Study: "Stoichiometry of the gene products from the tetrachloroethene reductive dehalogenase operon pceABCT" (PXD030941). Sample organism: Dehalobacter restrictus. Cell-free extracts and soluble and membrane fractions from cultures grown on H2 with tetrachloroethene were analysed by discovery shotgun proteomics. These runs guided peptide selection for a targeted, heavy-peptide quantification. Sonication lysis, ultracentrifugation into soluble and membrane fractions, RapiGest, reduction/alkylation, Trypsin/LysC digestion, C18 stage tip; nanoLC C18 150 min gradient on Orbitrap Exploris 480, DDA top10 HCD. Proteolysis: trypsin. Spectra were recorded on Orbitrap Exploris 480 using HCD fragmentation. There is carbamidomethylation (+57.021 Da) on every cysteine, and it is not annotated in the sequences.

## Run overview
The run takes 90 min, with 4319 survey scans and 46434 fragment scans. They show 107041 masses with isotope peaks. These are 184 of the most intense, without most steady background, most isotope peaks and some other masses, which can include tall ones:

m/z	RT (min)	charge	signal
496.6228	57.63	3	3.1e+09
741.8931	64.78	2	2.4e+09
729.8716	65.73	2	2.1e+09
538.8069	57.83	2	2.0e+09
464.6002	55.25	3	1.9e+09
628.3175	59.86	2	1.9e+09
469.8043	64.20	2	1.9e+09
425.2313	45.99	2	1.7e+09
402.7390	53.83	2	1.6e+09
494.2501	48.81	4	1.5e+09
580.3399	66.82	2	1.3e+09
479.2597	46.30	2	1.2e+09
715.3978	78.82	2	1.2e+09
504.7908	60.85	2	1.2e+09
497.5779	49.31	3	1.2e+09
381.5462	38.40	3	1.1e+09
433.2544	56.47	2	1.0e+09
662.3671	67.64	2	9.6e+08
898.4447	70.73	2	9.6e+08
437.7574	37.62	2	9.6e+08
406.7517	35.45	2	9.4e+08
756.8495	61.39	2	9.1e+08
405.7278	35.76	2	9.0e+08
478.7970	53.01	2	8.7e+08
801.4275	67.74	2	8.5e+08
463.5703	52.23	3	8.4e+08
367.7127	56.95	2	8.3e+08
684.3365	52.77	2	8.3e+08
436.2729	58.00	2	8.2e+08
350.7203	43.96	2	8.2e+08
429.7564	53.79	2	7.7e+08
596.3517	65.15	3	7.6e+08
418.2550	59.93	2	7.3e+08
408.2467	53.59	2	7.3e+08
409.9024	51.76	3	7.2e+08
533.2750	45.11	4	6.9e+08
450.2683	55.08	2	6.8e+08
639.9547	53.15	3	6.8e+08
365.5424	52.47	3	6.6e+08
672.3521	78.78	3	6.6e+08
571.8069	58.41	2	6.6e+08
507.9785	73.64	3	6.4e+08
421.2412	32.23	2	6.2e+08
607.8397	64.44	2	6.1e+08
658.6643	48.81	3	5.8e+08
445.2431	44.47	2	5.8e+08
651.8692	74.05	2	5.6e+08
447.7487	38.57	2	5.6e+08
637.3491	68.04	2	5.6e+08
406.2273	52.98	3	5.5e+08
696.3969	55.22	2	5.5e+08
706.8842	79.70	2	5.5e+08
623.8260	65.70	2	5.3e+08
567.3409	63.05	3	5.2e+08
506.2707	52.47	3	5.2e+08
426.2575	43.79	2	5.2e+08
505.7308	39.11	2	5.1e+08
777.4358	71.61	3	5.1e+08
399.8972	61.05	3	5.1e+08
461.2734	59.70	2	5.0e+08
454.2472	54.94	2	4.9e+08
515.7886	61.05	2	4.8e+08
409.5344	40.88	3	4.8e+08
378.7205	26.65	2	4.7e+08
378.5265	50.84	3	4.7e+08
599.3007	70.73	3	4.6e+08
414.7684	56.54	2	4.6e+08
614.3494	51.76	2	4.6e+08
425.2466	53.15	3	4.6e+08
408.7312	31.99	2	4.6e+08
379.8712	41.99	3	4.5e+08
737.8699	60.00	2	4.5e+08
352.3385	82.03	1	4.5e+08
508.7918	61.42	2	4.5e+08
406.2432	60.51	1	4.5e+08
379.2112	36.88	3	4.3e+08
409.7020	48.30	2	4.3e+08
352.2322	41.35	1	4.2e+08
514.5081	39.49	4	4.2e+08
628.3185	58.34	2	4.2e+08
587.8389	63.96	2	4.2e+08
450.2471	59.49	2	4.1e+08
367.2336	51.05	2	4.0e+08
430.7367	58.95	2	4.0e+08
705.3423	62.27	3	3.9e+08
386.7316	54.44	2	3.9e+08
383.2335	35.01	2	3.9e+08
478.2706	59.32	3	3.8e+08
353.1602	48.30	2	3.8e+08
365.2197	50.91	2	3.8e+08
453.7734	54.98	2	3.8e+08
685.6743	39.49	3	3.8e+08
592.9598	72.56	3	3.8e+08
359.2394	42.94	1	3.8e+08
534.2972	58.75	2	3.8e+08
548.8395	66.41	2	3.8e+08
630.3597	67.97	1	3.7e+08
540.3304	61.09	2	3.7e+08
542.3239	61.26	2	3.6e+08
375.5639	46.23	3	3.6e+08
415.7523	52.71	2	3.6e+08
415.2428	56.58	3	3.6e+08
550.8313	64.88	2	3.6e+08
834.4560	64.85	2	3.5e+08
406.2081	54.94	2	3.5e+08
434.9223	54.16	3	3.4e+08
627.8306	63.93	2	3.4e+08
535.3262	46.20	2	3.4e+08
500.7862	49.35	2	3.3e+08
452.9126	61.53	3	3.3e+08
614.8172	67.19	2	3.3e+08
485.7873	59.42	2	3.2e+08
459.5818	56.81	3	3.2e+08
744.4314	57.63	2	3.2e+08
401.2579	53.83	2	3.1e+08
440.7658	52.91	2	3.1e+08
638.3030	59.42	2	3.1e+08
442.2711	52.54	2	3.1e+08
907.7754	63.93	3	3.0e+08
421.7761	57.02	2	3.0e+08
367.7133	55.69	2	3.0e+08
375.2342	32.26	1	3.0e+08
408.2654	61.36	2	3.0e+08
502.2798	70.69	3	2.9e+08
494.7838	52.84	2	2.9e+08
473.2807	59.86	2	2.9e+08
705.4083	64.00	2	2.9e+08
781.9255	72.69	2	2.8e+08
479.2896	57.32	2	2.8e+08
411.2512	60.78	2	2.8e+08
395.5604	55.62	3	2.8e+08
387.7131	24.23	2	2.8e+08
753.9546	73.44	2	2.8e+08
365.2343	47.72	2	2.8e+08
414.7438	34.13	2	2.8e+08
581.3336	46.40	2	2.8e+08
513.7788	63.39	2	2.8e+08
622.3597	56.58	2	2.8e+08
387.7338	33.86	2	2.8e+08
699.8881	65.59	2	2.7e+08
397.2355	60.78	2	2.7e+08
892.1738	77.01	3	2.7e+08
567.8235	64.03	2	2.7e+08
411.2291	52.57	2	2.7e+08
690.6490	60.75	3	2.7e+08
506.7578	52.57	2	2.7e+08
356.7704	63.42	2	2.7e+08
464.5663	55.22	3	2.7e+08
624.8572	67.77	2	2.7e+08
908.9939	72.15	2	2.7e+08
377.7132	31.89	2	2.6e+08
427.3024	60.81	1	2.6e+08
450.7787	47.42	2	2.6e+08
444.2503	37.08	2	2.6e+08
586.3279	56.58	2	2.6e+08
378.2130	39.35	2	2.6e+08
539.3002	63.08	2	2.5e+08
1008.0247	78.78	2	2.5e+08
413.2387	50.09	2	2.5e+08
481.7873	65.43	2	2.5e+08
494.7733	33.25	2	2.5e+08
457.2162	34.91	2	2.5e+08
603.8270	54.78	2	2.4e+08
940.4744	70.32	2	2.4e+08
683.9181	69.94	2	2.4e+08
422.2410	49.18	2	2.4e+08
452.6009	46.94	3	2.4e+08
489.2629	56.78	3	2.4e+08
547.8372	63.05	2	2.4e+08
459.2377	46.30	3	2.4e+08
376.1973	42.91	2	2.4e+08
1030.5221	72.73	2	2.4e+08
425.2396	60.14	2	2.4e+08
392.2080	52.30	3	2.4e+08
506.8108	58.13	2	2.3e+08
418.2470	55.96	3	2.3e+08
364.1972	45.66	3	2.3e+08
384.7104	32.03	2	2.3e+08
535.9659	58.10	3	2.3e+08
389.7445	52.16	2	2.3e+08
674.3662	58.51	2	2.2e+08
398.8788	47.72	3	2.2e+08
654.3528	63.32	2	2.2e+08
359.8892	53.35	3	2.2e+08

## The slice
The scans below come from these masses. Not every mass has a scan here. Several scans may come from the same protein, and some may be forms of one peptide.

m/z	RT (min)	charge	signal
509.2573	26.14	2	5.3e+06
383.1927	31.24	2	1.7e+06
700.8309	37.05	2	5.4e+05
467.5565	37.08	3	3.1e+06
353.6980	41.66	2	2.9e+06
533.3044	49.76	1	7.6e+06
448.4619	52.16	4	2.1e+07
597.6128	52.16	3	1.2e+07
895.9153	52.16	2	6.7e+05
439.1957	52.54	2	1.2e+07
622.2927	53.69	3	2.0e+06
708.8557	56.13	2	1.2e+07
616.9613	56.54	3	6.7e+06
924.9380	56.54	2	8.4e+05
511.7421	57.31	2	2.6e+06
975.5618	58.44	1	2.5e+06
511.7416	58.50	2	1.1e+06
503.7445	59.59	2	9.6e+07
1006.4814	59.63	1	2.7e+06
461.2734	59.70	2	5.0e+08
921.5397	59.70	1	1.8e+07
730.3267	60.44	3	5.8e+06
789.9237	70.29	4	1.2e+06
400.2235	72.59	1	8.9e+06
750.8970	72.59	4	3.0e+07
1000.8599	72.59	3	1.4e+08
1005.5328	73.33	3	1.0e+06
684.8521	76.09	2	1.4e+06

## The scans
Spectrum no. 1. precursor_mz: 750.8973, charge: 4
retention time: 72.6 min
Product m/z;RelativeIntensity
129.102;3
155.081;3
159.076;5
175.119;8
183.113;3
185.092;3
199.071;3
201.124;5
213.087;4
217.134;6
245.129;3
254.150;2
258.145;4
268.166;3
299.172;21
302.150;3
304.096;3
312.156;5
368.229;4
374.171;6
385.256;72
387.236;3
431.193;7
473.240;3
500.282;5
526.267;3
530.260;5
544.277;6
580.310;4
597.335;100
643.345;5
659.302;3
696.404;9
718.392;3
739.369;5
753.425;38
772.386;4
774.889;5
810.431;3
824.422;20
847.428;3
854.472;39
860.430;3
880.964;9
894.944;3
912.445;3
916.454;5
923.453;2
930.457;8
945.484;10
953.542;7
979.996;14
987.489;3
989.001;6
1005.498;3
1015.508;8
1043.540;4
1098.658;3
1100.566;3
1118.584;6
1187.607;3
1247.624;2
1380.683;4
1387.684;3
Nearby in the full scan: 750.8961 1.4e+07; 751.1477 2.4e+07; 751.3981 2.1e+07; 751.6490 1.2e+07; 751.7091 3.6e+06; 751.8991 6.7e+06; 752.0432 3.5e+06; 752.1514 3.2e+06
Peak identities: 175.119 (y1 +R), 385.256 (y3 +PI), 500.282 (y4 +D), 597.335 (y5 +P), 299.172 (y5^2), 696.404 (y6 +V), 753.425 (y7 +G), 854.472 (y8 +T), 953.542 (y9 +V), 268.166 (b3 +IGP), 544.277 (b5 +FE), 643.345 (b6 +V), 772.386 (b7 +E), 930.457 (b9 +SA), 1043.540 (b10 +L), 1380.683 (b13 +AEH), 739.369 (b14^2 +P), 774.889 (b15^2 +A), 824.422 (b16^2 +V), 880.964 (b17^2 +L), 945.484 (b18^2 +E), 989.001 (b19^2 +S), 368.229 (y3-NH3), 580.310 (y5-NH3), 718.392 (y14-NH3^2), 526.267 (b5-H2O), 912.445 (b9-H2O), 979.996 (b19-H2O^2), 1015.508 (b20-H2O^2), 155.081 (int GP), 159.076 (int SA), 183.113 (int VT-H2O), 185.092 (int PD-CO), 201.124 (int VT), 213.087 (int PD), 217.134 (int PF-CO), 245.129 (int PF), 254.150 (int GVP), 258.145 (int SAV), 302.150 (int GPF), 312.156 (int VPD), 374.171 (int PFE), 431.193 (int GPFE), 473.240 (int PFEV)
Candidate sequences:
#1 IGPFEVESALAEHPAVLESAVTGVPDPIR, probability 99%
Source protein: AMP-binding protein (GQ588_09185, A0A857DHM1)

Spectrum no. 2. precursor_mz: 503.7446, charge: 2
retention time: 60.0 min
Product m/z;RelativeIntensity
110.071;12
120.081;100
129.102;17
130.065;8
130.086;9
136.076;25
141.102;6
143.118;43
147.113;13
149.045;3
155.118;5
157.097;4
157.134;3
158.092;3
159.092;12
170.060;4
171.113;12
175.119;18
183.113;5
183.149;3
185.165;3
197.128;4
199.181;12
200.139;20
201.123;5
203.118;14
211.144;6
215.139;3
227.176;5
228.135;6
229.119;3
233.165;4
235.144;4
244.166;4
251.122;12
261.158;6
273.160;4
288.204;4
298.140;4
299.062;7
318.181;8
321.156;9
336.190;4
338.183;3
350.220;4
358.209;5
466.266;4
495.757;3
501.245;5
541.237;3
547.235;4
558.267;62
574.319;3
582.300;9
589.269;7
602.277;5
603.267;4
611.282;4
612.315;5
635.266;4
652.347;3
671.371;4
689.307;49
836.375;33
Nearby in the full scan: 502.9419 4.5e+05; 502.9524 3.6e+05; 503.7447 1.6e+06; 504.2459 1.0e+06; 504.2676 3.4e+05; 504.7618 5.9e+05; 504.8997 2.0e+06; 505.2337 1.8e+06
Peak identities: 175.119 (y1 +R), 338.183 (y2 +Y), 501.245 (y3 +Y), 558.267 (y4 +G), 689.307 (y5 +M), 836.375 (y6 +F), 171.113 (b2 +GL), 318.181 (b3 +F), 158.092 (y1-NH3), 321.156 (y2-NH3), 541.237 (y4-NH3), 143.118 (a2), 233.165 (int LF-CO), 261.158 (int LF), 120.081 (F immonium), 136.076 (Y immonium)
Candidate sequences:
#1 GLFMGYYR, probability 99%
Source protein: AMP-binding protein (GQ588_09185, A0A857DHM1)
Further peaks fit a co-eluting peptide: IVHFDIDPAEINK (3+, m/z 504.27): 147.113 (y1), 350.220 (b3), 574.319 (y5), 612.315 (b5), 671.371 (y6)

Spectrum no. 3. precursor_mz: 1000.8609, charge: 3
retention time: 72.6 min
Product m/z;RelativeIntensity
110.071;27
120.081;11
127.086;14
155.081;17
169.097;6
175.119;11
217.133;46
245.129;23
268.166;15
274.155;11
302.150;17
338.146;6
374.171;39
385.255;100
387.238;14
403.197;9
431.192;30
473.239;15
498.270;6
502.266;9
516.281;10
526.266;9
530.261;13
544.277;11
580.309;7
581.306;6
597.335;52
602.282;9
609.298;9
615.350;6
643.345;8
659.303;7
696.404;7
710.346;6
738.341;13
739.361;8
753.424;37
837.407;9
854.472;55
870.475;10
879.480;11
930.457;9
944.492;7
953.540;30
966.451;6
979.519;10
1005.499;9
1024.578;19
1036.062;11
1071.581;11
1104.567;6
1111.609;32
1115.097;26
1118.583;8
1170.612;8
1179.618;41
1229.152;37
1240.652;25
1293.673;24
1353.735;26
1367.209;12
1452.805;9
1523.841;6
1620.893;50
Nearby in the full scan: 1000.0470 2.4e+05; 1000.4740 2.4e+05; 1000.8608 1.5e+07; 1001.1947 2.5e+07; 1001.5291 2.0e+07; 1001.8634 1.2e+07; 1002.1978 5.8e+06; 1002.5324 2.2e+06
The same neutral mass as scan 1, in a different charge state and at about the same time. Recurring here: that scan's b9, y1, y3, y5, y6, y7, y8 and y9.
Peak identities: 175.119 (y1 +R), 385.255 (y3 +PI), 597.335 (y5 +PD), 696.404 (y6 +V), 753.424 (y7 +G), 854.472 (y8 +T), 953.540 (y9 +V), 1024.578 (y10 +A), 1111.609 (y11 +S), 1240.652 (y12 +E), 1353.735 (y13 +L), 1452.805 (y14 +V), 1523.841 (y15 +A), 1620.893 (y16 +P), 879.480 (y17^2 +H), 979.519 (y19^2 +AE), 1036.062 (y20^2 +L), 1071.581 (y21^2 +A), 1115.097 (y22^2 +S), 1179.618 (y23^2 +E), 1229.152 (y24^2 +V), 1293.673 (y25^2 +E), 1367.209 (y26^2 +F), 268.166 (b3 +IGP), 544.277 (b5 +FE), 643.345 (b6 +V), 930.457 (b9 +ESA), 580.309 (y5-NH3), 870.475 (y17-H2O^2), 1170.612 (y23-H2O^2), 526.266 (b5-H2O), 516.281 (a5), 615.350 (a6), 127.086 (int GP-CO), 155.081 (int GP), 169.097 (int PA), 217.133 (int PF-CO), 245.129 (int PF), 302.150 (int GPF), 338.146 (int AEH), 374.171 (int PFE), 431.192 (int GPFE), 473.239 (int PFEV), 602.282 (int PFEVE), 110.071 (H immonium), 120.081 (F immonium)
Candidate sequences:
#1 IGPFEVESALAEHPAVLESAVTGVPDPIR, probability 99%
Source protein: AMP-binding protein (GQ588_09185, A0A857DHM1)

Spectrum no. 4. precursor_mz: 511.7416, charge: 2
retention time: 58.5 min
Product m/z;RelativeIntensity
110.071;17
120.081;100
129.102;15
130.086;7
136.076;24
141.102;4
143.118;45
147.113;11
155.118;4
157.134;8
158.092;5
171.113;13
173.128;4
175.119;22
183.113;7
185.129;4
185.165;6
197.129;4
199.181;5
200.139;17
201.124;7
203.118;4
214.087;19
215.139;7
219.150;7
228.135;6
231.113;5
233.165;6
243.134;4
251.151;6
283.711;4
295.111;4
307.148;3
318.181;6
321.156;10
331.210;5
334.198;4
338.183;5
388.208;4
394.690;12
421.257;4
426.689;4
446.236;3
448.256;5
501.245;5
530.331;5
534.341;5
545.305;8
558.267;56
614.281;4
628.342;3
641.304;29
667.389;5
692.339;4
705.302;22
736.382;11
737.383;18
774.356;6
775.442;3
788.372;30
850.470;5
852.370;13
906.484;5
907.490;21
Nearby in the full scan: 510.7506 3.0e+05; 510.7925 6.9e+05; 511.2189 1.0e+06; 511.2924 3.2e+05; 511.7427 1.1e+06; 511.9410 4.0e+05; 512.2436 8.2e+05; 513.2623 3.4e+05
Compared with scan 2, this peptide measures about 15.99 Da heavier. The peaks in common include that scan's b2, b3, y1, y2, y3 and y4. Shifted by that mass: that scan's y5 to 705.302, y6 to 852.370.
Peak identities: 175.119 (y1 +R), 338.183 (y2 +Y), 501.245 (y3 +Y), 558.267 (y4 +G), 705.302 (y5 +M[+15.9949]), 852.370 (y6 +F), 426.689 (y6^2), 171.113 (b2 +GL), 318.181 (b3 +F), 158.092 (y1-NH3), 321.156 (y2-NH3), 641.304 (y5-CH4SO), 788.372 (y6-CH4SO), 394.690 (y6-CH4SO^2), 143.118 (a2), 295.111 (int FM[+15.9949]), 120.081 (F immonium), 136.076 (Y immonium)
Candidate sequences:
#1 GLFM[+15.9949]GYYR, probability 99%
Source protein: AMP-binding protein (GQ588_09185, A0A857DHM1)

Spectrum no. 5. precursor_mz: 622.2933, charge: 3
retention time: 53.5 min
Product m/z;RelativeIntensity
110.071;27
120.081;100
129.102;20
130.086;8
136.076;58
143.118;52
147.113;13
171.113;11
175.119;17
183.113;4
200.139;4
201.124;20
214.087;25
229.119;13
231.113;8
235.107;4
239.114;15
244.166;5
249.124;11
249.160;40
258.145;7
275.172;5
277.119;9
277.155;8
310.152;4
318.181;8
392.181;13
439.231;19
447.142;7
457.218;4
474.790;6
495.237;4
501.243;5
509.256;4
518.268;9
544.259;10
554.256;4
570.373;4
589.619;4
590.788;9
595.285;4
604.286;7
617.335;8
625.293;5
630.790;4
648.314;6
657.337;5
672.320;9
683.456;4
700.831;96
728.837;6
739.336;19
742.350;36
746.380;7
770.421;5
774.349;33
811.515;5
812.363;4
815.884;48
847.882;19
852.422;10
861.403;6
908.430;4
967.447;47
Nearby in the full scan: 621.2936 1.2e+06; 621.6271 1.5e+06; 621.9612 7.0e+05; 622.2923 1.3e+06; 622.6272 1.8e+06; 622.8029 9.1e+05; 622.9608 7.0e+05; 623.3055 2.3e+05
Relative to scan 4, the neutral mass is about 842.39 Da heavier. Recurring here: that scan's b2, b3 and y1. Moved by the same mass, divided by the ion's charge: scan 4's y6^2 to 847.882 (y13^2 here).
Peak identities: 175.119 (y1 +R), 518.268 (y4 +NTQ), 617.335 (y5 +V), 746.380 (y6 +E), 861.403 (y7 +D), 509.256 (y8^2 +R), 590.788 (y9^2 +Y), 672.320 (y10^2 +Y), 700.831 (y11^2 +G), 774.349 (y12^2 +M[+15.9949]), 847.882 (y13^2 +F), 171.113 (b2 +GL), 318.181 (b3 +F), 501.243 (y4-NH3), 742.350 (y12-CH4SO^2), 815.884 (y13-CH4SO^2), 143.118 (a2), 201.124 (int EV-CO), 229.119 (int EV), 120.081 (F immonium), 136.076 (Y immonium)
Candidate sequences:
#1 GLFM[+15.9949]GYYRDEVNTQR, probability 99%
Source protein: AMP-binding protein (GQ588_09185, A0A857DHM1)
Further peaks fit a co-eluting peptide: YIDINADYRT (2+, m/z 622.30): 277.155 (b2), 392.181 (b3), 439.231 (y3), 554.256 (y4), 625.293 (y5), 739.336 (y6), 852.422 (y7), 967.447 (y8)

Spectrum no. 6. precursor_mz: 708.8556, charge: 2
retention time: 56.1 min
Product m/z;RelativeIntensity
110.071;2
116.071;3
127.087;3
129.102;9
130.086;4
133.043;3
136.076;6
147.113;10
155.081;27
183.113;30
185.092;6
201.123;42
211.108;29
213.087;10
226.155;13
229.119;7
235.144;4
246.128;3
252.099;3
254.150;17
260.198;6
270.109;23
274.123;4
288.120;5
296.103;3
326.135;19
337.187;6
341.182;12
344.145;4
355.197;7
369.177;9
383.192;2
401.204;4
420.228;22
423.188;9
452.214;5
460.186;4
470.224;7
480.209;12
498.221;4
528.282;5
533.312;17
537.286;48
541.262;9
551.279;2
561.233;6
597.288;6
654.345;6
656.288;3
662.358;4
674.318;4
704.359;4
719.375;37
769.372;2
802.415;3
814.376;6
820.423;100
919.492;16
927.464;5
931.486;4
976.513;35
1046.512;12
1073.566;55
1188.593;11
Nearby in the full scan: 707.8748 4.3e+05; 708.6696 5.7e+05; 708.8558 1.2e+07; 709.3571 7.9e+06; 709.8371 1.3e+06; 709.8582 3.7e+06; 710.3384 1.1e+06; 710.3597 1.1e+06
Peak identities: 147.113 (y1 +K), 260.198 (y2 +I), 420.228 (y3 +C), 533.312 (y4 +I), 662.358 (y5 +E), 719.375 (y6 +G), 820.423 (y7 +T), 919.492 (y8 +V), 976.513 (y9 +G), 1073.566 (y10 +P), 537.286 (y10^2), 1188.593 (y11 +D), 229.119 (b2 +EV), 344.145 (b3 +D), 498.221 (b5 +PG), 597.288 (b6 +V), 129.102 (y1-H2O), 130.086 (y1-NH3), 802.415 (y7-H2O), 528.282 (y10-H2O^2), 211.108 (b2-H2O), 326.135 (b3-H2O), 423.188 (b4-H2O), 480.209 (b5-H2O), 201.123 (a2), 470.224 (a5), 127.087 (int PG-CO), 155.081 (int PG), 185.092 (int DP-CO), 213.087 (int DP), 246.128 (int IC-CO), 254.150 (int PGV), 270.109 (int DPG), 274.123 (int IC), 288.120 (int TGE), 355.197 (int PGVT), 369.177 (int VDPG), 401.204 (int TGEI), 460.186 (int GEIC), 541.262 (int PGVTGE), 133.043 (C(cam) immonium)
Candidate sequences:
#1 EVDPGVTGEICIK, probability 99%
Source protein: AMP-binding protein (GQ588_09185, A0A857DHM1)

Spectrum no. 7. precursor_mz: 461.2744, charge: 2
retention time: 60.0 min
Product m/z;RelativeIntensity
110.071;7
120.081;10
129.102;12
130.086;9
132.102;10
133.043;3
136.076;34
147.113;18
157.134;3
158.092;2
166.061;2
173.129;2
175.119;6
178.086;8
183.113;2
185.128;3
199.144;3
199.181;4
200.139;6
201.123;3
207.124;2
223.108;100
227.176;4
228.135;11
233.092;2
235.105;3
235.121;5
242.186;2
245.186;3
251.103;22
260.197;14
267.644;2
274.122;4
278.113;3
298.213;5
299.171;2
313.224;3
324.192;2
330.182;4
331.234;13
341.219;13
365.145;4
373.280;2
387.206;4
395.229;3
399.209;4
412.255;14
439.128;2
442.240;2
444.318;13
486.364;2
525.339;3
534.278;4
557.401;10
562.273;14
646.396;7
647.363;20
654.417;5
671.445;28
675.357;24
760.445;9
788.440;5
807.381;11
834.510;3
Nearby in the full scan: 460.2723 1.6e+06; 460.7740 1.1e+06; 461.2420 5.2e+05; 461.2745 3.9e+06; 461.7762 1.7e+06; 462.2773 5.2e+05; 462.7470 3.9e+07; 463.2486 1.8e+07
Peak identities: 147.113 (y1 +K), 260.197 (y2 +L), 331.234 (y3 +A), 444.318 (y4 +L), 557.401 (y5 +L), 671.445 (y6 +N), 834.510 (y7 +Y), 251.103 (b2 +SY), 365.145 (b3 +N), 129.102 (y1-H2O), 130.086 (y1-NH3), 242.186 (y2-H2O), 313.224 (y3-H2O), 654.417 (y6-NH3), 233.092 (b2-H2O), 223.108 (a2), 157.134 (int LA-CO), 185.128 (int LA), 199.181 (int LL-CO), 200.139 (int NL-CO), 227.176 (int LL), 228.135 (int NL), 278.113 (int YN), 298.213 (int LLA), 341.219 (int NLL), 412.255 (int NLLA), 136.076 (Y immonium)
Candidate sequences:
#1 SYNLLALK, probability 99%
Source protein: AMP-binding protein (GQ588_09185, A0A857DHM1)

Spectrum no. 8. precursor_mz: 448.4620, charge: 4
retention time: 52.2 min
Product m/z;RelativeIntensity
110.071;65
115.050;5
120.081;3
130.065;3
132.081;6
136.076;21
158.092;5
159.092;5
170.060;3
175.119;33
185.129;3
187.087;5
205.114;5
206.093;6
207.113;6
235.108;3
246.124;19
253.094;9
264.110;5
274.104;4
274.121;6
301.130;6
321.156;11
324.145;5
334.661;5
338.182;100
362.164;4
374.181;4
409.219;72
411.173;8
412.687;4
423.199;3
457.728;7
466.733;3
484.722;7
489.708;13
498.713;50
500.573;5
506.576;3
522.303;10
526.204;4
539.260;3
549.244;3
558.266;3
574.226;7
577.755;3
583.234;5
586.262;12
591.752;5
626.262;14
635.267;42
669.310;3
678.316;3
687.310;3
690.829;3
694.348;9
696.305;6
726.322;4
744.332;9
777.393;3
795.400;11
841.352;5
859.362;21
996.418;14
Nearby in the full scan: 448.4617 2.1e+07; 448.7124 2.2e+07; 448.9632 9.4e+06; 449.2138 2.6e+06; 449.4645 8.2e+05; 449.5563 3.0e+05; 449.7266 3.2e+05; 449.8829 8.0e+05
Peak identities: 175.119 (y1 +R), 338.182 (y2 +Y), 409.219 (y3 +A), 205.114 (y3^2), 522.303 (y4 +L), 694.348 (y6 +GD), 795.400 (y7 +T), 466.733 (y8^2 +H), 690.829 (y12^2), 506.576 (y13^3 +H), 274.121 (b2 +SW), 411.173 (b3 +H), 206.093 (b3^2), 526.204 (b4 +D), 696.305 (b6 +GL), 549.244 (b9^2 +YHT), 577.755 (b10^2 +G), 635.267 (b11^2 +D), 158.092 (y1-NH3), 321.156 (y2-NH3), 777.393 (y7-H2O), 457.728 (y8-H2O^2), 539.260 (y9-H2O^2), 626.262 (b11-H2O^2), 246.124 (a2), 185.129 (int LA), 207.113 (int AY-CO), 235.108 (int AY), 253.094 (int HD), 274.104 (int TGD), 301.130 (int YH), 324.145 (int WH), 423.199 (int HDGL), 110.071 (H immonium), 136.076 (Y immonium), 159.092 (W immonium)
Candidate sequences:
#1 SWHDGLYHTGDLAYR, probability 99%
Source protein: AMP-binding protein (GQ588_09185, A0A857DHM1)

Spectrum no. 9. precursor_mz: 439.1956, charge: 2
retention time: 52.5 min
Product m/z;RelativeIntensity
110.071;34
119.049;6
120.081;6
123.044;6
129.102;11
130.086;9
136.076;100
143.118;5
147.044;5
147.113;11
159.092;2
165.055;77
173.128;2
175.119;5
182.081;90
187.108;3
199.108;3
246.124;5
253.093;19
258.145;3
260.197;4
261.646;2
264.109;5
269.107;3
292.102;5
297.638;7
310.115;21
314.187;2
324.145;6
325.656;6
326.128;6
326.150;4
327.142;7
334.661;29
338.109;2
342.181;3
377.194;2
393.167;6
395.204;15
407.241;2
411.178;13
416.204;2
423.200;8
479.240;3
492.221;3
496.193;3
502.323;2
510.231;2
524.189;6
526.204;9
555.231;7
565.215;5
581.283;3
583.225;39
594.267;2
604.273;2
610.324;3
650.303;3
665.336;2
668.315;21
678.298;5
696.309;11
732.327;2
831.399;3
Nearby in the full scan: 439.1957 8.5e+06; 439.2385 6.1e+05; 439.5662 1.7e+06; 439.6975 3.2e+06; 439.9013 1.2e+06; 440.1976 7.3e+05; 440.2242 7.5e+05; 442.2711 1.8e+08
Against scan 8, the neutral mass is about 913.44 Da lighter. The peaks in common include scan 8's b3, b4 and b6.
Peak identities: 182.081 (y1 +Y), 604.273 (y5), 411.178 (b3 +SWH), 526.204 (b4 +D), 583.225 (b5 +G), 696.309 (b6 +L), 393.167 (b3-H2O), 565.215 (b5-H2O), 678.298 (b6-H2O), 246.124 (a2), 555.231 (a5), 668.315 (a6), 253.093 (int HD), 310.115 (int HDG), 324.145 (int WH), 423.200 (int HDGL), 496.193 (int WHDG), 110.071 (H immonium), 136.076 (Y immonium), 159.092 (W immonium)
Candidate sequences:
#1 SWHDGLY, probability 95%
Source protein: AMP-binding protein (GQ588_09185, A0A857DHM1)

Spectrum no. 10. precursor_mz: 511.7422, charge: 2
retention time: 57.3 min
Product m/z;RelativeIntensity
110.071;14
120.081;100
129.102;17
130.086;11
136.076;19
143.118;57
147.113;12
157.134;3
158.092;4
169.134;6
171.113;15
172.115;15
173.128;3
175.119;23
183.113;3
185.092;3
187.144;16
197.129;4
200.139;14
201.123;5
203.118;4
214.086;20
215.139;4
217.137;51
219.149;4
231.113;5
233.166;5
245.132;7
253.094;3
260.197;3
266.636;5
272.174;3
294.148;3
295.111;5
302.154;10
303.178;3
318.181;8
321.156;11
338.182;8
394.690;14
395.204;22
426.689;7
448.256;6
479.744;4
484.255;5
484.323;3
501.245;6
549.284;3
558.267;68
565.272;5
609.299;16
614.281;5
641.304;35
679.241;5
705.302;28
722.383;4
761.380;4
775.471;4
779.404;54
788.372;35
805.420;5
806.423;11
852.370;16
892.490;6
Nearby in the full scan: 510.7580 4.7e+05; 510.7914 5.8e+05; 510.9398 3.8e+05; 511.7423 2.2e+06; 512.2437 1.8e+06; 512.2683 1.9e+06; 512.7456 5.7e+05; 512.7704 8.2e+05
Same precursor as scan 4. Recurring here: that scan's b3, y1, y2, y3, y4, y5, y6 and y6^2.
Peak identities: 175.119 (y1 +R), 338.182 (y2 +Y), 501.245 (y3 +Y), 558.267 (y4 +G), 705.302 (y5 +M[+15.9949]), 852.370 (y6 +F), 426.689 (y6^2), 171.113 (b2 +GL), 318.181 (b3 +F), 158.092 (y1-NH3), 321.156 (y2-NH3), 641.304 (y5-CH4SO), 788.372 (y6-CH4SO), 394.690 (y6-CH4SO^2), 143.118 (a2), 479.744 (parent-CH4SO^2), 295.111 (int FM[+15.9949]), 120.081 (F immonium), 136.076 (Y immonium)
Candidate sequences:
#1 GLFM[+15.9949]GYYR, probability 99%
Source protein: AMP-binding protein (GQ588_09185, A0A857DHM1)

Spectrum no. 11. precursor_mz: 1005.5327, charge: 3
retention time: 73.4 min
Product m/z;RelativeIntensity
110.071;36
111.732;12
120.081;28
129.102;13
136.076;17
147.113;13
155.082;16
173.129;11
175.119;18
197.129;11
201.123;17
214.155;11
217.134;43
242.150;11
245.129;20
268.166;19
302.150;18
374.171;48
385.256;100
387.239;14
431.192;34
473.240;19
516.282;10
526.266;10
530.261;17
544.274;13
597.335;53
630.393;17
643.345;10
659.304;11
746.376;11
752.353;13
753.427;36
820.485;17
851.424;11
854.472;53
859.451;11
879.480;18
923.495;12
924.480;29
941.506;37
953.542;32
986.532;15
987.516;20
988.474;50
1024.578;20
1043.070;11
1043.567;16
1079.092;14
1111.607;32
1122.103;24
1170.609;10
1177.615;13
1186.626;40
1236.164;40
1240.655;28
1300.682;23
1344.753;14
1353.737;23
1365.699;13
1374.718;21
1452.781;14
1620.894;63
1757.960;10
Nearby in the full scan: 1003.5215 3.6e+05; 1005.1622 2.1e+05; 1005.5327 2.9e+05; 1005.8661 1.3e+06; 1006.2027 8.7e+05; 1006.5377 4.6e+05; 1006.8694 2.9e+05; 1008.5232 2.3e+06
Compared with scan 3, this peptide measures about 14.02 Da heavier. Recurring here: that scan's y8, y9, y10, y11, y12, y13, y16 and y17^2. Moved by the same mass, divided by the ion's charge: scan 3's y19^2 to 986.532, y20^2 to 1043.070, y22^2 to 1122.103, y23^2 to 1186.626, y24^2 to 1236.164.
Peak identities: 175.119 (y1 +R), 385.256 (y3 +PI), 597.335 (y5 +PD), 753.427 (y7 +GV), 854.472 (y8 +T), 953.542 (y9 +V), 1024.578 (y10 +A), 1111.607 (y11 +S), 1240.655 (y12 +E), 1353.737 (y13 +L), 1620.894 (y16 +PAV), 1757.960 (y17 +H), 879.480 (y17^2), 986.532 (y19^2 +AE[+14.0157]), 1043.070 (y20^2 +L), 1122.103 (y22^2 +SA), 1186.626 (y23^2 +E), 1236.164 (y24^2 +V), 1300.682 (y25^2 +E), 268.166 (b3 +IGP), 544.274 (b5 +FE), 643.345 (b6 +V), 746.376 (b14^2), 1177.615 (y23-H2O^2), 1365.699 (y26-NH3^2), 526.266 (b5-H2O), 516.282 (a5), 155.082 (int GP), 173.129 (int VT-CO), 197.129 (int VP), 201.123 (int VT), 217.134 (int PF-CO), 245.129 (int PF), 302.150 (int GPF), 374.171 (int PFE), 431.192 (int GPFE), 473.240 (int PFEV), 110.071 (H immonium), 120.081 (F immonium), 1043.567 (y20^2 iso1)
Candidate sequences:
#1 IGPFEVESALAE[+14.0157]HPAVLESAVTGVPDPIR, probability 85%
Source protein: AMP-binding protein (GQ588_09185, A0A857DHM1)

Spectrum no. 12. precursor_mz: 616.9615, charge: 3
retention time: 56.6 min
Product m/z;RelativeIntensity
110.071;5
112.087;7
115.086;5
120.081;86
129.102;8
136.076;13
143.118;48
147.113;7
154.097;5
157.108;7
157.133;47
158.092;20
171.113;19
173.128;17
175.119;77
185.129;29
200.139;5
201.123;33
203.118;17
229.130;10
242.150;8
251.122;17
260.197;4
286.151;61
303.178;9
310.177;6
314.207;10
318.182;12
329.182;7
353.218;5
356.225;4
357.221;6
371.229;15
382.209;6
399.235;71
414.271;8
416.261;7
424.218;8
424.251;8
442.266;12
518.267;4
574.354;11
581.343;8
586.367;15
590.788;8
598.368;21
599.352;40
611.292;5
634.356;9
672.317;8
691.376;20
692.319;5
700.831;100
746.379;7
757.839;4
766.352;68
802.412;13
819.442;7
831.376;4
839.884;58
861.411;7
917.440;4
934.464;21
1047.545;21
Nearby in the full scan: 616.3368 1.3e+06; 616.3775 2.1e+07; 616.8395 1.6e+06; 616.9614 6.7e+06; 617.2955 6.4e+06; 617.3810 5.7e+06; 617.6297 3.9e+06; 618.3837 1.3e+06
Against scan 5, the neutral mass is about 16.00 Da lighter. Recurring here: scan 5's b3, y1, y4, y6, y7, y9^2, y10^2 and y11^2. Moved by the same mass, divided by the ion's charge: scan 5's y12^2 to 766.352, y13^2 to 839.884.
Peak identities: 175.119 (y1 +R), 303.178 (y2 +Q), 518.267 (y4 +NT), 746.379 (y6 +EV), 861.411 (y7 +D), 590.788 (y9^2 +YR), 672.317 (y10^2 +Y), 700.831 (y11^2 +G), 766.352 (y12^2 +M), 839.884 (y13^2 +F), 171.113 (b2 +GL), 318.182 (b3 +F), 157.108 (y1-H2O), 158.092 (y1-NH3), 286.151 (y2-NH3), 251.122 (y4-NH3^2), 692.319 (y11-NH3^2), 757.839 (y12-NH3^2), 831.376 (y13-NH3^2), 143.118 (a2), 611.292 (parent-NH3^3), 112.087 (R-NH3 immonium), 120.081 (F immonium), 136.076 (Y immonium)
Candidate sequences:
#1 GLFMGYYRDEVNTQR, probability 99%
Source protein: AMP-binding protein (GQ588_09185, A0A857DHM1)
Further peaks fit a co-eluting peptide: AILDQGPLNYK (2+, m/z 616.34): 147.113 (y1), 185.129 (b2), 310.177 (y2), 424.218 (y3), 634.356 (y5), 691.376 (y6), 934.464 (y8), 1047.545 (y9)

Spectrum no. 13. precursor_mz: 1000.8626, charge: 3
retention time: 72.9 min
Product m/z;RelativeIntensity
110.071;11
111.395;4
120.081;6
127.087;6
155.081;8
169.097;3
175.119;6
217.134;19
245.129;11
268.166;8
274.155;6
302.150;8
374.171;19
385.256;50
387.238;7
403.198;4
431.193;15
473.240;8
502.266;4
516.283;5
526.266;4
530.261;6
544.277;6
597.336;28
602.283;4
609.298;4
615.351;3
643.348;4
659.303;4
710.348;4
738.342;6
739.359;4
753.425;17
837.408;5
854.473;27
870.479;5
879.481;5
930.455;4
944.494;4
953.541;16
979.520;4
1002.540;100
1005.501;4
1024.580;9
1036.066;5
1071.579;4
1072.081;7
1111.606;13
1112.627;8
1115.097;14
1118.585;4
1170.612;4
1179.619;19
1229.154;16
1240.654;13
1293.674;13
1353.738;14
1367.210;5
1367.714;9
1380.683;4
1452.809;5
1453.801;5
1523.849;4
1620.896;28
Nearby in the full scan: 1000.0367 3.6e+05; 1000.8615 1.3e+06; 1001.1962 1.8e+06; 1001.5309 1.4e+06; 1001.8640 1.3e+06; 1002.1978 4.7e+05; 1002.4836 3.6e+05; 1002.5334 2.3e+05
Same precursor as scan 3 and at about the same time. The peaks in common include that scan's y19^2, y20^2, y21^2, y22^2, y23^2, y24^2, y25^2 and y26^2.
Peak identities: 175.119 (y1 +R), 385.256 (y3 +PI), 597.336 (y5 +PD), 753.425 (y7 +GV), 854.473 (y8 +T), 953.541 (y9 +V), 1024.580 (y10 +A), 1111.606 (y11 +S), 1240.654 (y12 +E), 1353.738 (y13 +L), 1452.809 (y14 +V), 1523.849 (y15 +A), 1620.896 (y16 +P), 879.481 (y17^2 +H), 979.520 (y19^2 +AE), 1036.066 (y20^2 +L), 1071.579 (y21^2 +A), 1115.097 (y22^2 +S), 1179.619 (y23^2 +E), 1229.154 (y24^2 +V), 1293.674 (y25^2 +E), 1367.210 (y26^2 +F), 268.166 (b3 +IGP), 544.277 (b5 +FE), 643.348 (b6 +V), 930.455 (b9 +ESA), 1380.683 (b13), 870.479 (y17-H2O^2), 1170.612 (y23-H2O^2), 526.266 (b5-H2O), 516.283 (a5), 615.351 (a6), 127.087 (int GP-CO), 155.081 (int GP), 169.097 (int PA), 217.134 (int PF-CO), 245.129 (int PF), 302.150 (int GPF), 374.171 (int PFE), 431.193 (int GPFE), 473.240 (int PFEV), 602.283 (int PFEVE), 110.071 (H immonium), 120.081 (F immonium), 1072.081 (y21^2 iso1), 1367.714 (y26^2 iso1), 1453.801 (y14 iso1)
Candidate sequences:
#1 IGPFEVESALAEHPAVLESAVTGVPDPIR, probability 99%
Source protein: AMP-binding protein (GQ588_09185, A0A857DHM1)

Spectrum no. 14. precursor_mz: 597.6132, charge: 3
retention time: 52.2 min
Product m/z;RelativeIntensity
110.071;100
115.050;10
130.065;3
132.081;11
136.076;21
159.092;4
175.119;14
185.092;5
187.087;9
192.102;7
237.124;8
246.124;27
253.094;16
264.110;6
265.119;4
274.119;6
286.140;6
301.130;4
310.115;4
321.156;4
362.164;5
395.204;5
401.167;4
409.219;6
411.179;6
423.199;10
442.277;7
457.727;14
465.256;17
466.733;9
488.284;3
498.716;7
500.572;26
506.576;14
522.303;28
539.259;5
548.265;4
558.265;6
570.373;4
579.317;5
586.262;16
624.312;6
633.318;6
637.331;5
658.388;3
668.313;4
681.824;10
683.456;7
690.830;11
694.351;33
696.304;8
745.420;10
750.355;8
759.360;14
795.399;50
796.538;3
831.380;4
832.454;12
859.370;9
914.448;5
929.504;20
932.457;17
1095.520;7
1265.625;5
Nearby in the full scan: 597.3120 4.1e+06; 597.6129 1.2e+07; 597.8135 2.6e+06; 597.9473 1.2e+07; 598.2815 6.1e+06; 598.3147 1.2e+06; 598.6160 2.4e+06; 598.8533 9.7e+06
The same neutral mass as scan 8, at another charge and at about the same time. The peaks in common include scan 8's y1, y3, y4, y6, y7, y8^2, y12^2 and y13^3.
Peak identities: 175.119 (y1 +R), 409.219 (y3 +AY), 522.303 (y4 +L), 637.331 (y5 +D), 694.351 (y6 +G), 795.399 (y7 +T), 932.457 (y8 +H), 466.733 (y8^2), 1095.520 (y9 +Y), 548.265 (y9^2), 1265.625 (y11 +GL), 633.318 (y11^2), 690.830 (y12^2 +D), 759.360 (y13^2 +H), 506.576 (y13^3), 274.119 (b2 +SW), 411.179 (b3 +H), 696.304 (b6 +DGL), 859.370 (b7 +Y), 498.716 (b8^2 +H), 321.156 (y2-NH3), 914.448 (y8-H2O), 457.727 (y8-H2O^2), 539.259 (y9-H2O^2), 624.312 (y11-H2O^2), 681.824 (y12-H2O^2), 750.355 (y13-H2O^2), 246.124 (a2), 668.313 (a6), 831.380 (a7), 253.094 (int HD), 286.140 (int DGL), 301.130 (int YH), 310.115 (int HDG), 423.199 (int HDGL), 110.071 (H immonium), 136.076 (Y immonium), 159.092 (W immonium)
Candidate sequences:
#1 SWHDGLYHTGDLAYR, probability 99%
Source protein: AMP-binding protein (GQ588_09185, A0A857DHM1)
Further peaks fit a co-eluting peptide: YTPSSGLLEAR (2+, m/z 597.31): 265.119 (b2), 488.284 (y4), 658.388 (y6), 745.420 (y7), 832.454 (y8), 929.504 (y9)

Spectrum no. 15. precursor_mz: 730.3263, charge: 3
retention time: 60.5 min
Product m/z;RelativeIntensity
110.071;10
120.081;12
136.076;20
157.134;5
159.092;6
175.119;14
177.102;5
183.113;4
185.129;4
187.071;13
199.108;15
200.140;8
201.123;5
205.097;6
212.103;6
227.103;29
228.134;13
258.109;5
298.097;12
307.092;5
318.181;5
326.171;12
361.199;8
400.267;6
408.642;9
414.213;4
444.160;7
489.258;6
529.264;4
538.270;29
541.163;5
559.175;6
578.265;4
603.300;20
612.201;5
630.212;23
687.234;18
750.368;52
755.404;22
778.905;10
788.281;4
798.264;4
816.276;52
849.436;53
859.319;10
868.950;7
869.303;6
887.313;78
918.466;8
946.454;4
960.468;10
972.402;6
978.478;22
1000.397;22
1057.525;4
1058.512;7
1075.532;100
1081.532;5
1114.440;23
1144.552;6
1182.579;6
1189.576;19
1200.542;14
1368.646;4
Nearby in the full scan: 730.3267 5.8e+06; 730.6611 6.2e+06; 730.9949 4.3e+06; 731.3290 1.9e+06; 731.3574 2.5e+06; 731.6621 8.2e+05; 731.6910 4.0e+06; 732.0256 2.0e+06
Peak identities: 175.119 (y1 +R), 361.199 (y2 +W), 489.258 (y3 +Q), 603.300 (y4 +N), 750.368 (y5 +F), 849.436 (y6 +V), 978.478 (y7 +E), 1075.532 (y8 +P), 538.270 (y8^2), 1189.576 (y9 +N), 298.097 (b2 +HC), 559.175 (b4 +CT), 630.212 (b5 +A), 687.234 (b6 +G), 816.276 (b7 +E), 408.642 (b7^2), 887.313 (b8 +A), 444.160 (b8^2), 1000.397 (b9 +L), 1114.440 (b10 +N), 960.468 (y7-H2O), 1057.525 (y8-H2O), 1058.512 (y8-NH3), 529.264 (y8-H2O^2), 541.163 (b4-H2O), 612.201 (b5-H2O), 798.264 (b7-H2O), 869.303 (b8-H2O), 788.281 (a7), 859.319 (a8), 972.402 (a9), 157.134 (int AL-CO), 185.129 (int AL), 187.071 (int GE), 199.108 (int PE-CO), 200.140 (int LN-CO), 212.103 (int NP), 227.103 (int PE), 228.134 (int LN), 258.109 (int AGE), 326.171 (int PEV), 110.071 (H immonium), 120.081 (F immonium), 159.092 (W immonium)
Candidate sequences:
#1 HCCTAGEALNPEVFNQWR, probability 99%
Source protein: AMP-binding protein (GQ588_09185, A0A857DHM1)

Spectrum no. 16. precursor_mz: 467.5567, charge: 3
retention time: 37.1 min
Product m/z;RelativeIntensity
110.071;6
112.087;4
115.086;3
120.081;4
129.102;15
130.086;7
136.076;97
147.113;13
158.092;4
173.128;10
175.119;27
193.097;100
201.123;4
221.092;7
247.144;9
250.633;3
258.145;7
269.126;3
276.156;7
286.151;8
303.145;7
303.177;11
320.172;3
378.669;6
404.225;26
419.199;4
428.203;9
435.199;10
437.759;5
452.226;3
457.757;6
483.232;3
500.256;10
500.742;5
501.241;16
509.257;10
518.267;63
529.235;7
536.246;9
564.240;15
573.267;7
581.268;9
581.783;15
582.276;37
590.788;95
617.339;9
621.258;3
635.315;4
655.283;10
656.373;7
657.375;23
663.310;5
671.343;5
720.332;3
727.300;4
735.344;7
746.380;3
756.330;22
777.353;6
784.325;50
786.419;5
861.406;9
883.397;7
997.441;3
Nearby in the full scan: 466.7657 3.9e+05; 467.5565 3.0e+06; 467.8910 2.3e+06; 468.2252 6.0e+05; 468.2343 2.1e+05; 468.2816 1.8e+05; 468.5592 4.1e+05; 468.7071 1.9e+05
Against scan 12, this peptide measures about 448.21 Da lighter. The peaks in common include scan 12's y1, y2, y4, y6, y7 and y9^2.
Peak identities: 175.119 (y1 +R), 303.177 (y2 +Q), 404.225 (y3 +T), 518.267 (y4 +N), 617.339 (y5 +V), 746.380 (y6 +E), 861.406 (y7 +D), 509.257 (y8^2 +R), 590.788 (y9^2 +Y), 221.092 (b2 +GY), 655.283 (b5 +YRD), 784.325 (b6 +E), 883.397 (b7 +V), 997.441 (b8 +N), 158.092 (y1-NH3), 286.151 (y2-NH3), 500.256 (y4-H2O), 501.241 (y4-NH3), 250.633 (y4-H2O^2), 500.742 (y8-NH3^2), 581.783 (y9-H2O^2), 582.276 (y9-NH3^2), 663.310 (y10-H2O^2), 193.097 (a2), 756.330 (a6), 320.172 (int YR), 435.199 (int YRD), 483.232 (int YYR), 564.240 (int YRDE), 112.087 (R-NH3 immonium), 136.076 (Y immonium)
Candidate sequences:
#1 GYYRDEVNTQR, probability 99%
Source protein: AMP-binding protein (GQ588_09185, A0A857DHM1)

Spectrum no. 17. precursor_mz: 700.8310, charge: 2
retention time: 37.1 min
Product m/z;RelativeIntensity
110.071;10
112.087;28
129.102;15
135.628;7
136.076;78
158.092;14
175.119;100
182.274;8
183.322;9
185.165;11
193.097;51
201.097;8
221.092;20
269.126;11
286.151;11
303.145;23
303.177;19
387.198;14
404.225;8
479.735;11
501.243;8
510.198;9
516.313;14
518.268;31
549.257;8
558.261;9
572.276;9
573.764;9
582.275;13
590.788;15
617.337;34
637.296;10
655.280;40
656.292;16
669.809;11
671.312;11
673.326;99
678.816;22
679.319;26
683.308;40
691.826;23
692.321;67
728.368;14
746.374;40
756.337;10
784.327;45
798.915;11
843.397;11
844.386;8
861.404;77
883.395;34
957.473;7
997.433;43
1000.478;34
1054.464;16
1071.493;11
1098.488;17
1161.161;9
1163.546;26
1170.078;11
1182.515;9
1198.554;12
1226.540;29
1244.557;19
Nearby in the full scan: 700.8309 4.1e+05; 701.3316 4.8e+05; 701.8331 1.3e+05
Same neutral mass as scan 16, in a different charge state and at about the same time. Recurring here: scan 16's y1, y2, y3, y4, y5, y6, y7 and y9^2.
Peak identities: 175.119 (y1 +R), 303.177 (y2 +Q), 404.225 (y3 +T), 518.268 (y4 +N), 617.337 (y5 +V), 746.374 (y6 +E), 861.404 (y7 +D), 590.788 (y9^2 +YR), 221.092 (b2 +GY), 655.280 (b5 +YRD), 784.327 (b6 +E), 883.395 (b7 +V), 997.433 (b8 +N), 1098.488 (b9 +T), 1226.540 (b10 +Q), 158.092 (y1-NH3), 286.151 (y2-NH3), 387.198 (y3-NH3), 501.243 (y4-NH3), 728.368 (y6-H2O), 843.397 (y7-H2O), 844.386 (y7-NH3), 1000.478 (y8-NH3), 1163.546 (y9-NH3), 582.275 (y9-NH3^2), 193.097 (a2), 1198.554 (a10), 691.826 (parent-H2O^2), 692.321 (parent-NH3^2), 112.087 (R-NH3 immonium), 136.076 (Y immonium)
Candidate sequences:
#1 GYYRDEVNTQR, probability 99%
Source protein: AMP-binding protein (GQ588_09185, A0A857DHM1)

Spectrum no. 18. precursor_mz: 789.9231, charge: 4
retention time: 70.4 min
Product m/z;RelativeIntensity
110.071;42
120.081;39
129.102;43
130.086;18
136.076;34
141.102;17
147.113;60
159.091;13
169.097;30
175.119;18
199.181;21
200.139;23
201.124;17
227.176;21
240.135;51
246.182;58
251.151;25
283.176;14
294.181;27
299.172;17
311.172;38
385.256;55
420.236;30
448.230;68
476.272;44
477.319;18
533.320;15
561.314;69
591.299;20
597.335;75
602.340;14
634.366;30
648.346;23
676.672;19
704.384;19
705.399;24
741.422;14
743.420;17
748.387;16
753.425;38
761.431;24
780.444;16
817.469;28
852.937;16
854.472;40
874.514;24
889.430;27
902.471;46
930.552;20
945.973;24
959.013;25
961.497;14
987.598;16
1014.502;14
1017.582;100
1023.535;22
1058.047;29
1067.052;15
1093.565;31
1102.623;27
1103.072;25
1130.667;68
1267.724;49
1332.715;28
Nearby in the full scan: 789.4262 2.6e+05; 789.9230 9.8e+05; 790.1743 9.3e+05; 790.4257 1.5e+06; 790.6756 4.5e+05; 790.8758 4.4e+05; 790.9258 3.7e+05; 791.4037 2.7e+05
Against scan 13, this peptide measures about 156.10 Da heavier. Shared peaks include that scan's y1, y3, y5, y7 and y8.
Peak identities: 175.119 (y1 +R), 385.256 (y3 +PI), 597.335 (y5 +PD), 299.172 (y5^2), 753.425 (y7 +GV), 854.472 (y8 +T), 852.937 (b16^2), 902.471 (b17^2 +V), 959.013 (b18^2 +L), 1023.535 (b19^2 +E), 1067.052 (b20^2 +S), 1058.047 (b20-H2O^2), 1093.565 (b21-H2O^2), 110.071 (H immonium), 120.081 (F immonium)
Candidate sequences:
#1 RIGPFEVESALAEHPAVLESAVTGVPDPIR, probability 90%
Source protein: AMP-binding protein (GQ588_09185, A0A857DHM1)

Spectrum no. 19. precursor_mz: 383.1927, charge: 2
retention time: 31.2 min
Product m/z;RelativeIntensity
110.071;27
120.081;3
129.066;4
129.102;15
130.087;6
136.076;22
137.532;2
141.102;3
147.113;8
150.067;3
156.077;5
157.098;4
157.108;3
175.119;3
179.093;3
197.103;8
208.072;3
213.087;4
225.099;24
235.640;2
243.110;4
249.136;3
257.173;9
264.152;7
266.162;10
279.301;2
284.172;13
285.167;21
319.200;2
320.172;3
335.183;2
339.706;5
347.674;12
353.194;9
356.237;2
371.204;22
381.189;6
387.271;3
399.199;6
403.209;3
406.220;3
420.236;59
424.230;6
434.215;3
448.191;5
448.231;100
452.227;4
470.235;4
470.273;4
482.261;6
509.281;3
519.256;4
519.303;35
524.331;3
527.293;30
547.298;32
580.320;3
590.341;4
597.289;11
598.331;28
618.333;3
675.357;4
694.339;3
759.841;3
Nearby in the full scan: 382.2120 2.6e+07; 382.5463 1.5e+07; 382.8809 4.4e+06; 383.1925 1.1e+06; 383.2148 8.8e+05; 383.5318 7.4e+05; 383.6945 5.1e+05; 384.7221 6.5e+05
Peak identities: 147.113 (y1 +K), 319.200 (y3 +AT), 482.261 (y4 +Y), 597.289 (y5 +D), 694.339 (y6 +P), 347.674 (y6^2), 129.102 (y1-H2O), 130.087 (y1-NH3), 141.102 (a2), 136.076 (Y immonium)
Candidate sequences:
#1 APDYATK, probability 80%
Source protein: AMP-binding protein (GQ588_09185, A0A857DHM1), if the peptide is right
Further peaks fit a co-eluting peptide: RGAYVAGVSHK (3+, m/z 382.21): 284.172 (y2), 285.167 (b3), 371.204 (y3), 448.231 (b4), 470.273 (y4), 527.293 (y5), 547.298 (b5), 598.331 (y6), 618.333 (b6), 675.357 (b7)

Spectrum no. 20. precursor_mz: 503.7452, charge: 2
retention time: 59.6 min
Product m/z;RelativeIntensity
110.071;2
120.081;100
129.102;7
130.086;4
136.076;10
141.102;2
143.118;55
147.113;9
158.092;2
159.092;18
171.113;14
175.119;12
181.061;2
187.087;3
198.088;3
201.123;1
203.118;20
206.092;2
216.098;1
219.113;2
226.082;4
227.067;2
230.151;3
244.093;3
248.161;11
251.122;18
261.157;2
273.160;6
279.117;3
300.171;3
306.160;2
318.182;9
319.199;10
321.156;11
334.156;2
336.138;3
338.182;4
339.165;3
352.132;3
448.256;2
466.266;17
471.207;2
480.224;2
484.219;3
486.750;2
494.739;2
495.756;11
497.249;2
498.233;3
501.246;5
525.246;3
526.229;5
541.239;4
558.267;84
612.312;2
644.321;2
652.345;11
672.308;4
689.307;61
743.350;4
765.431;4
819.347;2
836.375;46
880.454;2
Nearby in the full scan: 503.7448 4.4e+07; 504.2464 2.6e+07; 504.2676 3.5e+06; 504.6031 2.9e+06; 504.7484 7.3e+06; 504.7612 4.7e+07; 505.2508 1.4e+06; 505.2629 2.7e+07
The same precursor as scan 2 and at about the same time. Recurring here: scan 2's b2, b3, y1, y2, y3, y4, y5 and y6.
Peak identities: 175.119 (y1 +R), 338.182 (y2 +Y), 501.246 (y3 +Y), 558.267 (y4 +G), 689.307 (y5 +M), 836.375 (y6 +F), 171.113 (b2 +GL), 318.182 (b3 +F), 158.092 (y1-NH3), 321.156 (y2-NH3), 484.219 (y3-NH3), 541.239 (y4-NH3), 819.347 (y6-NH3), 300.171 (b3-H2O), 143.118 (a2), 494.739 (parent-H2O^2), 251.122 (int FM-CO), 261.157 (int LF), 279.117 (int FM), 336.138 (int FMG), 352.132 (int MGY), 120.081 (F immonium), 136.076 (Y immonium)
Candidate sequences:
#1 GLFMGYYR, probability 99%
Source protein: AMP-binding protein (GQ588_09185, A0A857DHM1)

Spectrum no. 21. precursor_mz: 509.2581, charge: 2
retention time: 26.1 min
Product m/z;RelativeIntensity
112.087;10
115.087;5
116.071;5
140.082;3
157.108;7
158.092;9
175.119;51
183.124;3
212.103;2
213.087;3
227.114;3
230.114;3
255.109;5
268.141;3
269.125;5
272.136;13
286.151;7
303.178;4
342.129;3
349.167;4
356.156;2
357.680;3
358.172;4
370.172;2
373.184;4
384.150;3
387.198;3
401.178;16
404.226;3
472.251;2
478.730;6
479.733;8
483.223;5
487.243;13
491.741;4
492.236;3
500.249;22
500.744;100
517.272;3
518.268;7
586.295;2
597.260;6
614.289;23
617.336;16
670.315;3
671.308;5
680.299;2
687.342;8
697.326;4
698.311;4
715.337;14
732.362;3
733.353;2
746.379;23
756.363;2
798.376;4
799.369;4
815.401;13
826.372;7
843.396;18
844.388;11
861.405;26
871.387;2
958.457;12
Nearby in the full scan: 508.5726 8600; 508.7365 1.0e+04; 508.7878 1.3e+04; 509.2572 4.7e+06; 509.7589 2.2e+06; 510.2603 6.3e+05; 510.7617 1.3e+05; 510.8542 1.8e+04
Compared with scan 17, the neutral mass is about 383.15 Da lighter. Recurring here: that scan's y1, y2, y3, y4, y5, y6 and y7. Moved by the same mass: scan 17's b5 to 272.136 (b2 here), b6 to 401.178 (b3 here), b7 to 500.249 (b4 here), b8 to 614.289 (b5 here), b9 to 715.337 (b6 here).
Peak identities: 175.119 (y1 +R), 303.178 (y2 +Q), 404.226 (y3 +T), 518.268 (y4 +N), 617.336 (y5 +V), 746.379 (y6 +E), 861.405 (y7 +D), 272.136 (b2 +RD), 401.178 (b3 +E), 500.249 (b4 +V), 614.289 (b5 +N), 715.337 (b6 +T), 358.172 (b6^2), 843.396 (b7 +Q), 157.108 (y1-H2O), 158.092 (y1-NH3), 286.151 (y2-NH3), 387.198 (y3-NH3), 255.109 (b2-NH3), 384.150 (b3-NH3), 483.223 (b4-NH3), 597.260 (b5-NH3), 697.326 (b6-H2O), 698.311 (b6-NH3), 349.167 (b6-H2O^2), 826.372 (b7-NH3), 373.184 (a3), 472.251 (a4), 586.295 (a5), 687.342 (a6), 815.401 (a7), 500.744 (parent-NH3^2), 212.103 (int TQ-H2O), 230.114 (int TQ), 112.087 (R-NH3 immonium)
Candidate sequences:
#1 RDEVNTQR, probability 99%
Source protein: AMP-binding protein (GQ588_09185, A0A857DHM1)

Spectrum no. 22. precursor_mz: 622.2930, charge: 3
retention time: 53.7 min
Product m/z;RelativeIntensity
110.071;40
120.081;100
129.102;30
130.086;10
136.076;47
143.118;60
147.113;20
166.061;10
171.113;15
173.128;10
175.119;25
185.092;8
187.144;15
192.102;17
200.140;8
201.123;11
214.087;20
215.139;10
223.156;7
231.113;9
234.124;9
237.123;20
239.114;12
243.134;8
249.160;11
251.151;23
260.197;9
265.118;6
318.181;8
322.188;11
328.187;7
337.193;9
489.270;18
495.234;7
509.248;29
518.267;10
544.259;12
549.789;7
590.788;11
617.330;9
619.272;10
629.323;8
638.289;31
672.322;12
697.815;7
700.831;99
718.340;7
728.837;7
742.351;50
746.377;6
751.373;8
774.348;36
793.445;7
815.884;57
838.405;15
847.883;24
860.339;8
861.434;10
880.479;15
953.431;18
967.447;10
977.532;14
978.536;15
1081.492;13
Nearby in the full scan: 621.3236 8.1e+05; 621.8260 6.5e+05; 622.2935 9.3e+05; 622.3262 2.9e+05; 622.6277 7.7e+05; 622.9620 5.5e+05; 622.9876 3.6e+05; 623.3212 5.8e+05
Same precursor as scan 5 and at about the same time. The peaks in common include that scan's y4, y5, y6, y9^2, y10^2, y11^2, y12^2 and y13^2.
Peak identities: 175.119 (y1 +R), 518.267 (y4 +NTQ), 617.330 (y5 +V), 746.377 (y6 +E), 590.788 (y9^2 +YRD), 672.322 (y10^2 +Y), 700.831 (y11^2 +G), 774.348 (y12^2 +M[+15.9949]), 847.883 (y13^2 +F), 171.113 (b2 +GL), 318.181 (b3 +F), 742.351 (y12-CH4SO^2), 815.884 (y13-CH4SO^2), 143.118 (a2), 120.081 (F immonium), 136.076 (Y immonium)
Candidate sequences:
#1 GLFM[+15.9949]GYYRDEVNTQR, probability 99%
Source protein: AMP-binding protein (GQ588_09185, A0A857DHM1)

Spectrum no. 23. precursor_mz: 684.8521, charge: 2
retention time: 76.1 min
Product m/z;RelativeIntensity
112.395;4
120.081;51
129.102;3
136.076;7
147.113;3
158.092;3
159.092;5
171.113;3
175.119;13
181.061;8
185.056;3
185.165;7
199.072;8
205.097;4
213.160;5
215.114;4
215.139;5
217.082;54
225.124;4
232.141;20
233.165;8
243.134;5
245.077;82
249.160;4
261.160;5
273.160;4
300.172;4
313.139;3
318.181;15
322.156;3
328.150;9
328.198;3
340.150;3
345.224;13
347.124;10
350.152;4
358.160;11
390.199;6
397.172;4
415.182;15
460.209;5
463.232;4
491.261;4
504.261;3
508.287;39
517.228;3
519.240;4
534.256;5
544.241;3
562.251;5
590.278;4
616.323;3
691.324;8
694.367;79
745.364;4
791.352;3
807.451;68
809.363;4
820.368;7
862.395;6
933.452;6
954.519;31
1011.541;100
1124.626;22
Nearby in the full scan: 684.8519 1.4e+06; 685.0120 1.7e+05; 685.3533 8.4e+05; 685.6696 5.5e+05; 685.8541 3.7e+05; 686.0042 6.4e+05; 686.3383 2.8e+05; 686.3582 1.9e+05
Peak identities: 175.119 (y1 +R), 232.141 (y2 +G), 345.224 (y3 +I), 508.287 (y4 +Y), 694.367 (y5 +W), 807.451 (y6 +L), 954.519 (y7 +F), 1011.541 (y8 +G), 1124.626 (y9 +L), 245.077 (b2 +DE), 358.160 (b3 +L), 415.182 (b4 +G), 562.251 (b5 +F), 158.092 (y1-NH3), 215.114 (y2-NH3), 328.198 (y3-NH3), 491.261 (y4-NH3), 340.150 (b3-H2O), 397.172 (b4-H2O), 544.241 (b5-H2O), 217.082 (a2), 534.256 (a5), 171.113 (int LG), 205.097 (int GF), 215.139 (int EL-CO), 225.124 (int EL-H2O), 233.165 (int FL-CO), 243.134 (int EL), 261.160 (int FL), 300.172 (int LW), 318.181 (int LGF), 322.156 (int WY-CO), 350.152 (int WY), 463.232 (int LWY), 504.261 (int GFLW), 120.081 (F immonium), 136.076 (Y immonium), 159.092 (W immonium)
Candidate sequences:
#1 DELGFLWYIGR, probability 99%
Source protein: AMP-binding protein (GQ588_09185, A0A857DHM1)
Further peaks fit a co-eluting peptide: EGYEQIAAIFLETAENEK (3+, m/z 685.67): 147.113 (y1), 390.199 (y3), 519.240 (y4), 590.278 (y5), 691.324 (y6), 791.352 (b7), 820.368 (y7), 862.395 (b8), 933.452 (y8)

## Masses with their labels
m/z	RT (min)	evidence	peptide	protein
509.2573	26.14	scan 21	RDEVNTQR	AMP-binding protein (A0A857DHM1)
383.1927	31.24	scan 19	APDYATK (uncertain)	AMP-binding protein (A0A857DHM1), if the peptide is right
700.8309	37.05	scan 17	GYYRDEVNTQR	AMP-binding protein (A0A857DHM1)
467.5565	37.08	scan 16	GYYRDEVNTQR	AMP-binding protein (A0A857DHM1)
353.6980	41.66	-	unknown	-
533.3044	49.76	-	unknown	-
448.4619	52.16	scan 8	SWHDGLYHTGDLAYR	AMP-binding protein (A0A857DHM1)
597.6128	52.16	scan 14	SWHDGLYHTGDLAYR	AMP-binding protein (A0A857DHM1)
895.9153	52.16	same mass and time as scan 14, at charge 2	SWHDGLYHTGDLAYR	AMP-binding protein (A0A857DHM1)
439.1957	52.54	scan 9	SWHDGLY	AMP-binding protein (A0A857DHM1)
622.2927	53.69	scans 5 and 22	GLFM[+15.9949]GYYRDEVNTQR	AMP-binding protein (A0A857DHM1)
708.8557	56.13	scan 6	EVDPGVTGEICIK	AMP-binding protein (A0A857DHM1)
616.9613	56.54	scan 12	GLFMGYYRDEVNTQR	AMP-binding protein (A0A857DHM1)
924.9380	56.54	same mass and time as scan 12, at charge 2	GLFMGYYRDEVNTQR	AMP-binding protein (A0A857DHM1)
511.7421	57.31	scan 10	GLFM[+15.9949]GYYR	AMP-binding protein (A0A857DHM1)
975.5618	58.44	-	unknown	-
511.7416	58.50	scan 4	GLFM[+15.9949]GYYR	AMP-binding protein (A0A857DHM1)
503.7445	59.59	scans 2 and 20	GLFMGYYR	AMP-binding protein (A0A857DHM1)
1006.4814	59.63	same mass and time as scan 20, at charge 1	GLFMGYYR	AMP-binding protein (A0A857DHM1)
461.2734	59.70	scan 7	SYNLLALK	AMP-binding protein (A0A857DHM1)
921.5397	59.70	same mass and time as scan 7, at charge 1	SYNLLALK	AMP-binding protein (A0A857DHM1)
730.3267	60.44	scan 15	HCCTAGEALNPEVFNQWR	AMP-binding protein (A0A857DHM1)
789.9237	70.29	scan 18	RIGPFEVESALAEHPAVLESAVTGVPDPIR	AMP-binding protein (A0A857DHM1)
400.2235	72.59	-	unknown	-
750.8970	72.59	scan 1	IGPFEVESALAEHPAVLESAVTGVPDPIR	AMP-binding protein (A0A857DHM1)
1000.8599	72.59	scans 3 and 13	IGPFEVESALAEHPAVLESAVTGVPDPIR	AMP-binding protein (A0A857DHM1)
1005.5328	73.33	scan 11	IGPFEVESALAE[+14.0157]HPAVLESAVTGVPDPIR	AMP-binding protein (A0A857DHM1)
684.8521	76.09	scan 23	DELGFLWYIGR	AMP-binding protein (A0A857DHM1)

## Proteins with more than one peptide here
- Scans 1, 2, 3, 4, 5, 6, 7, 8, 9, 10, 11, 12, 13, 14, 15, 16, 17, 18, 20, 21, 22 and 23: 12 peptides of AMP-binding protein (GQ588_09185, A0A857DHM1). These scans cover residues 315-340, 392-404, 414-454 and 465-494 of its 562 residues. Scan 19 may belong here too.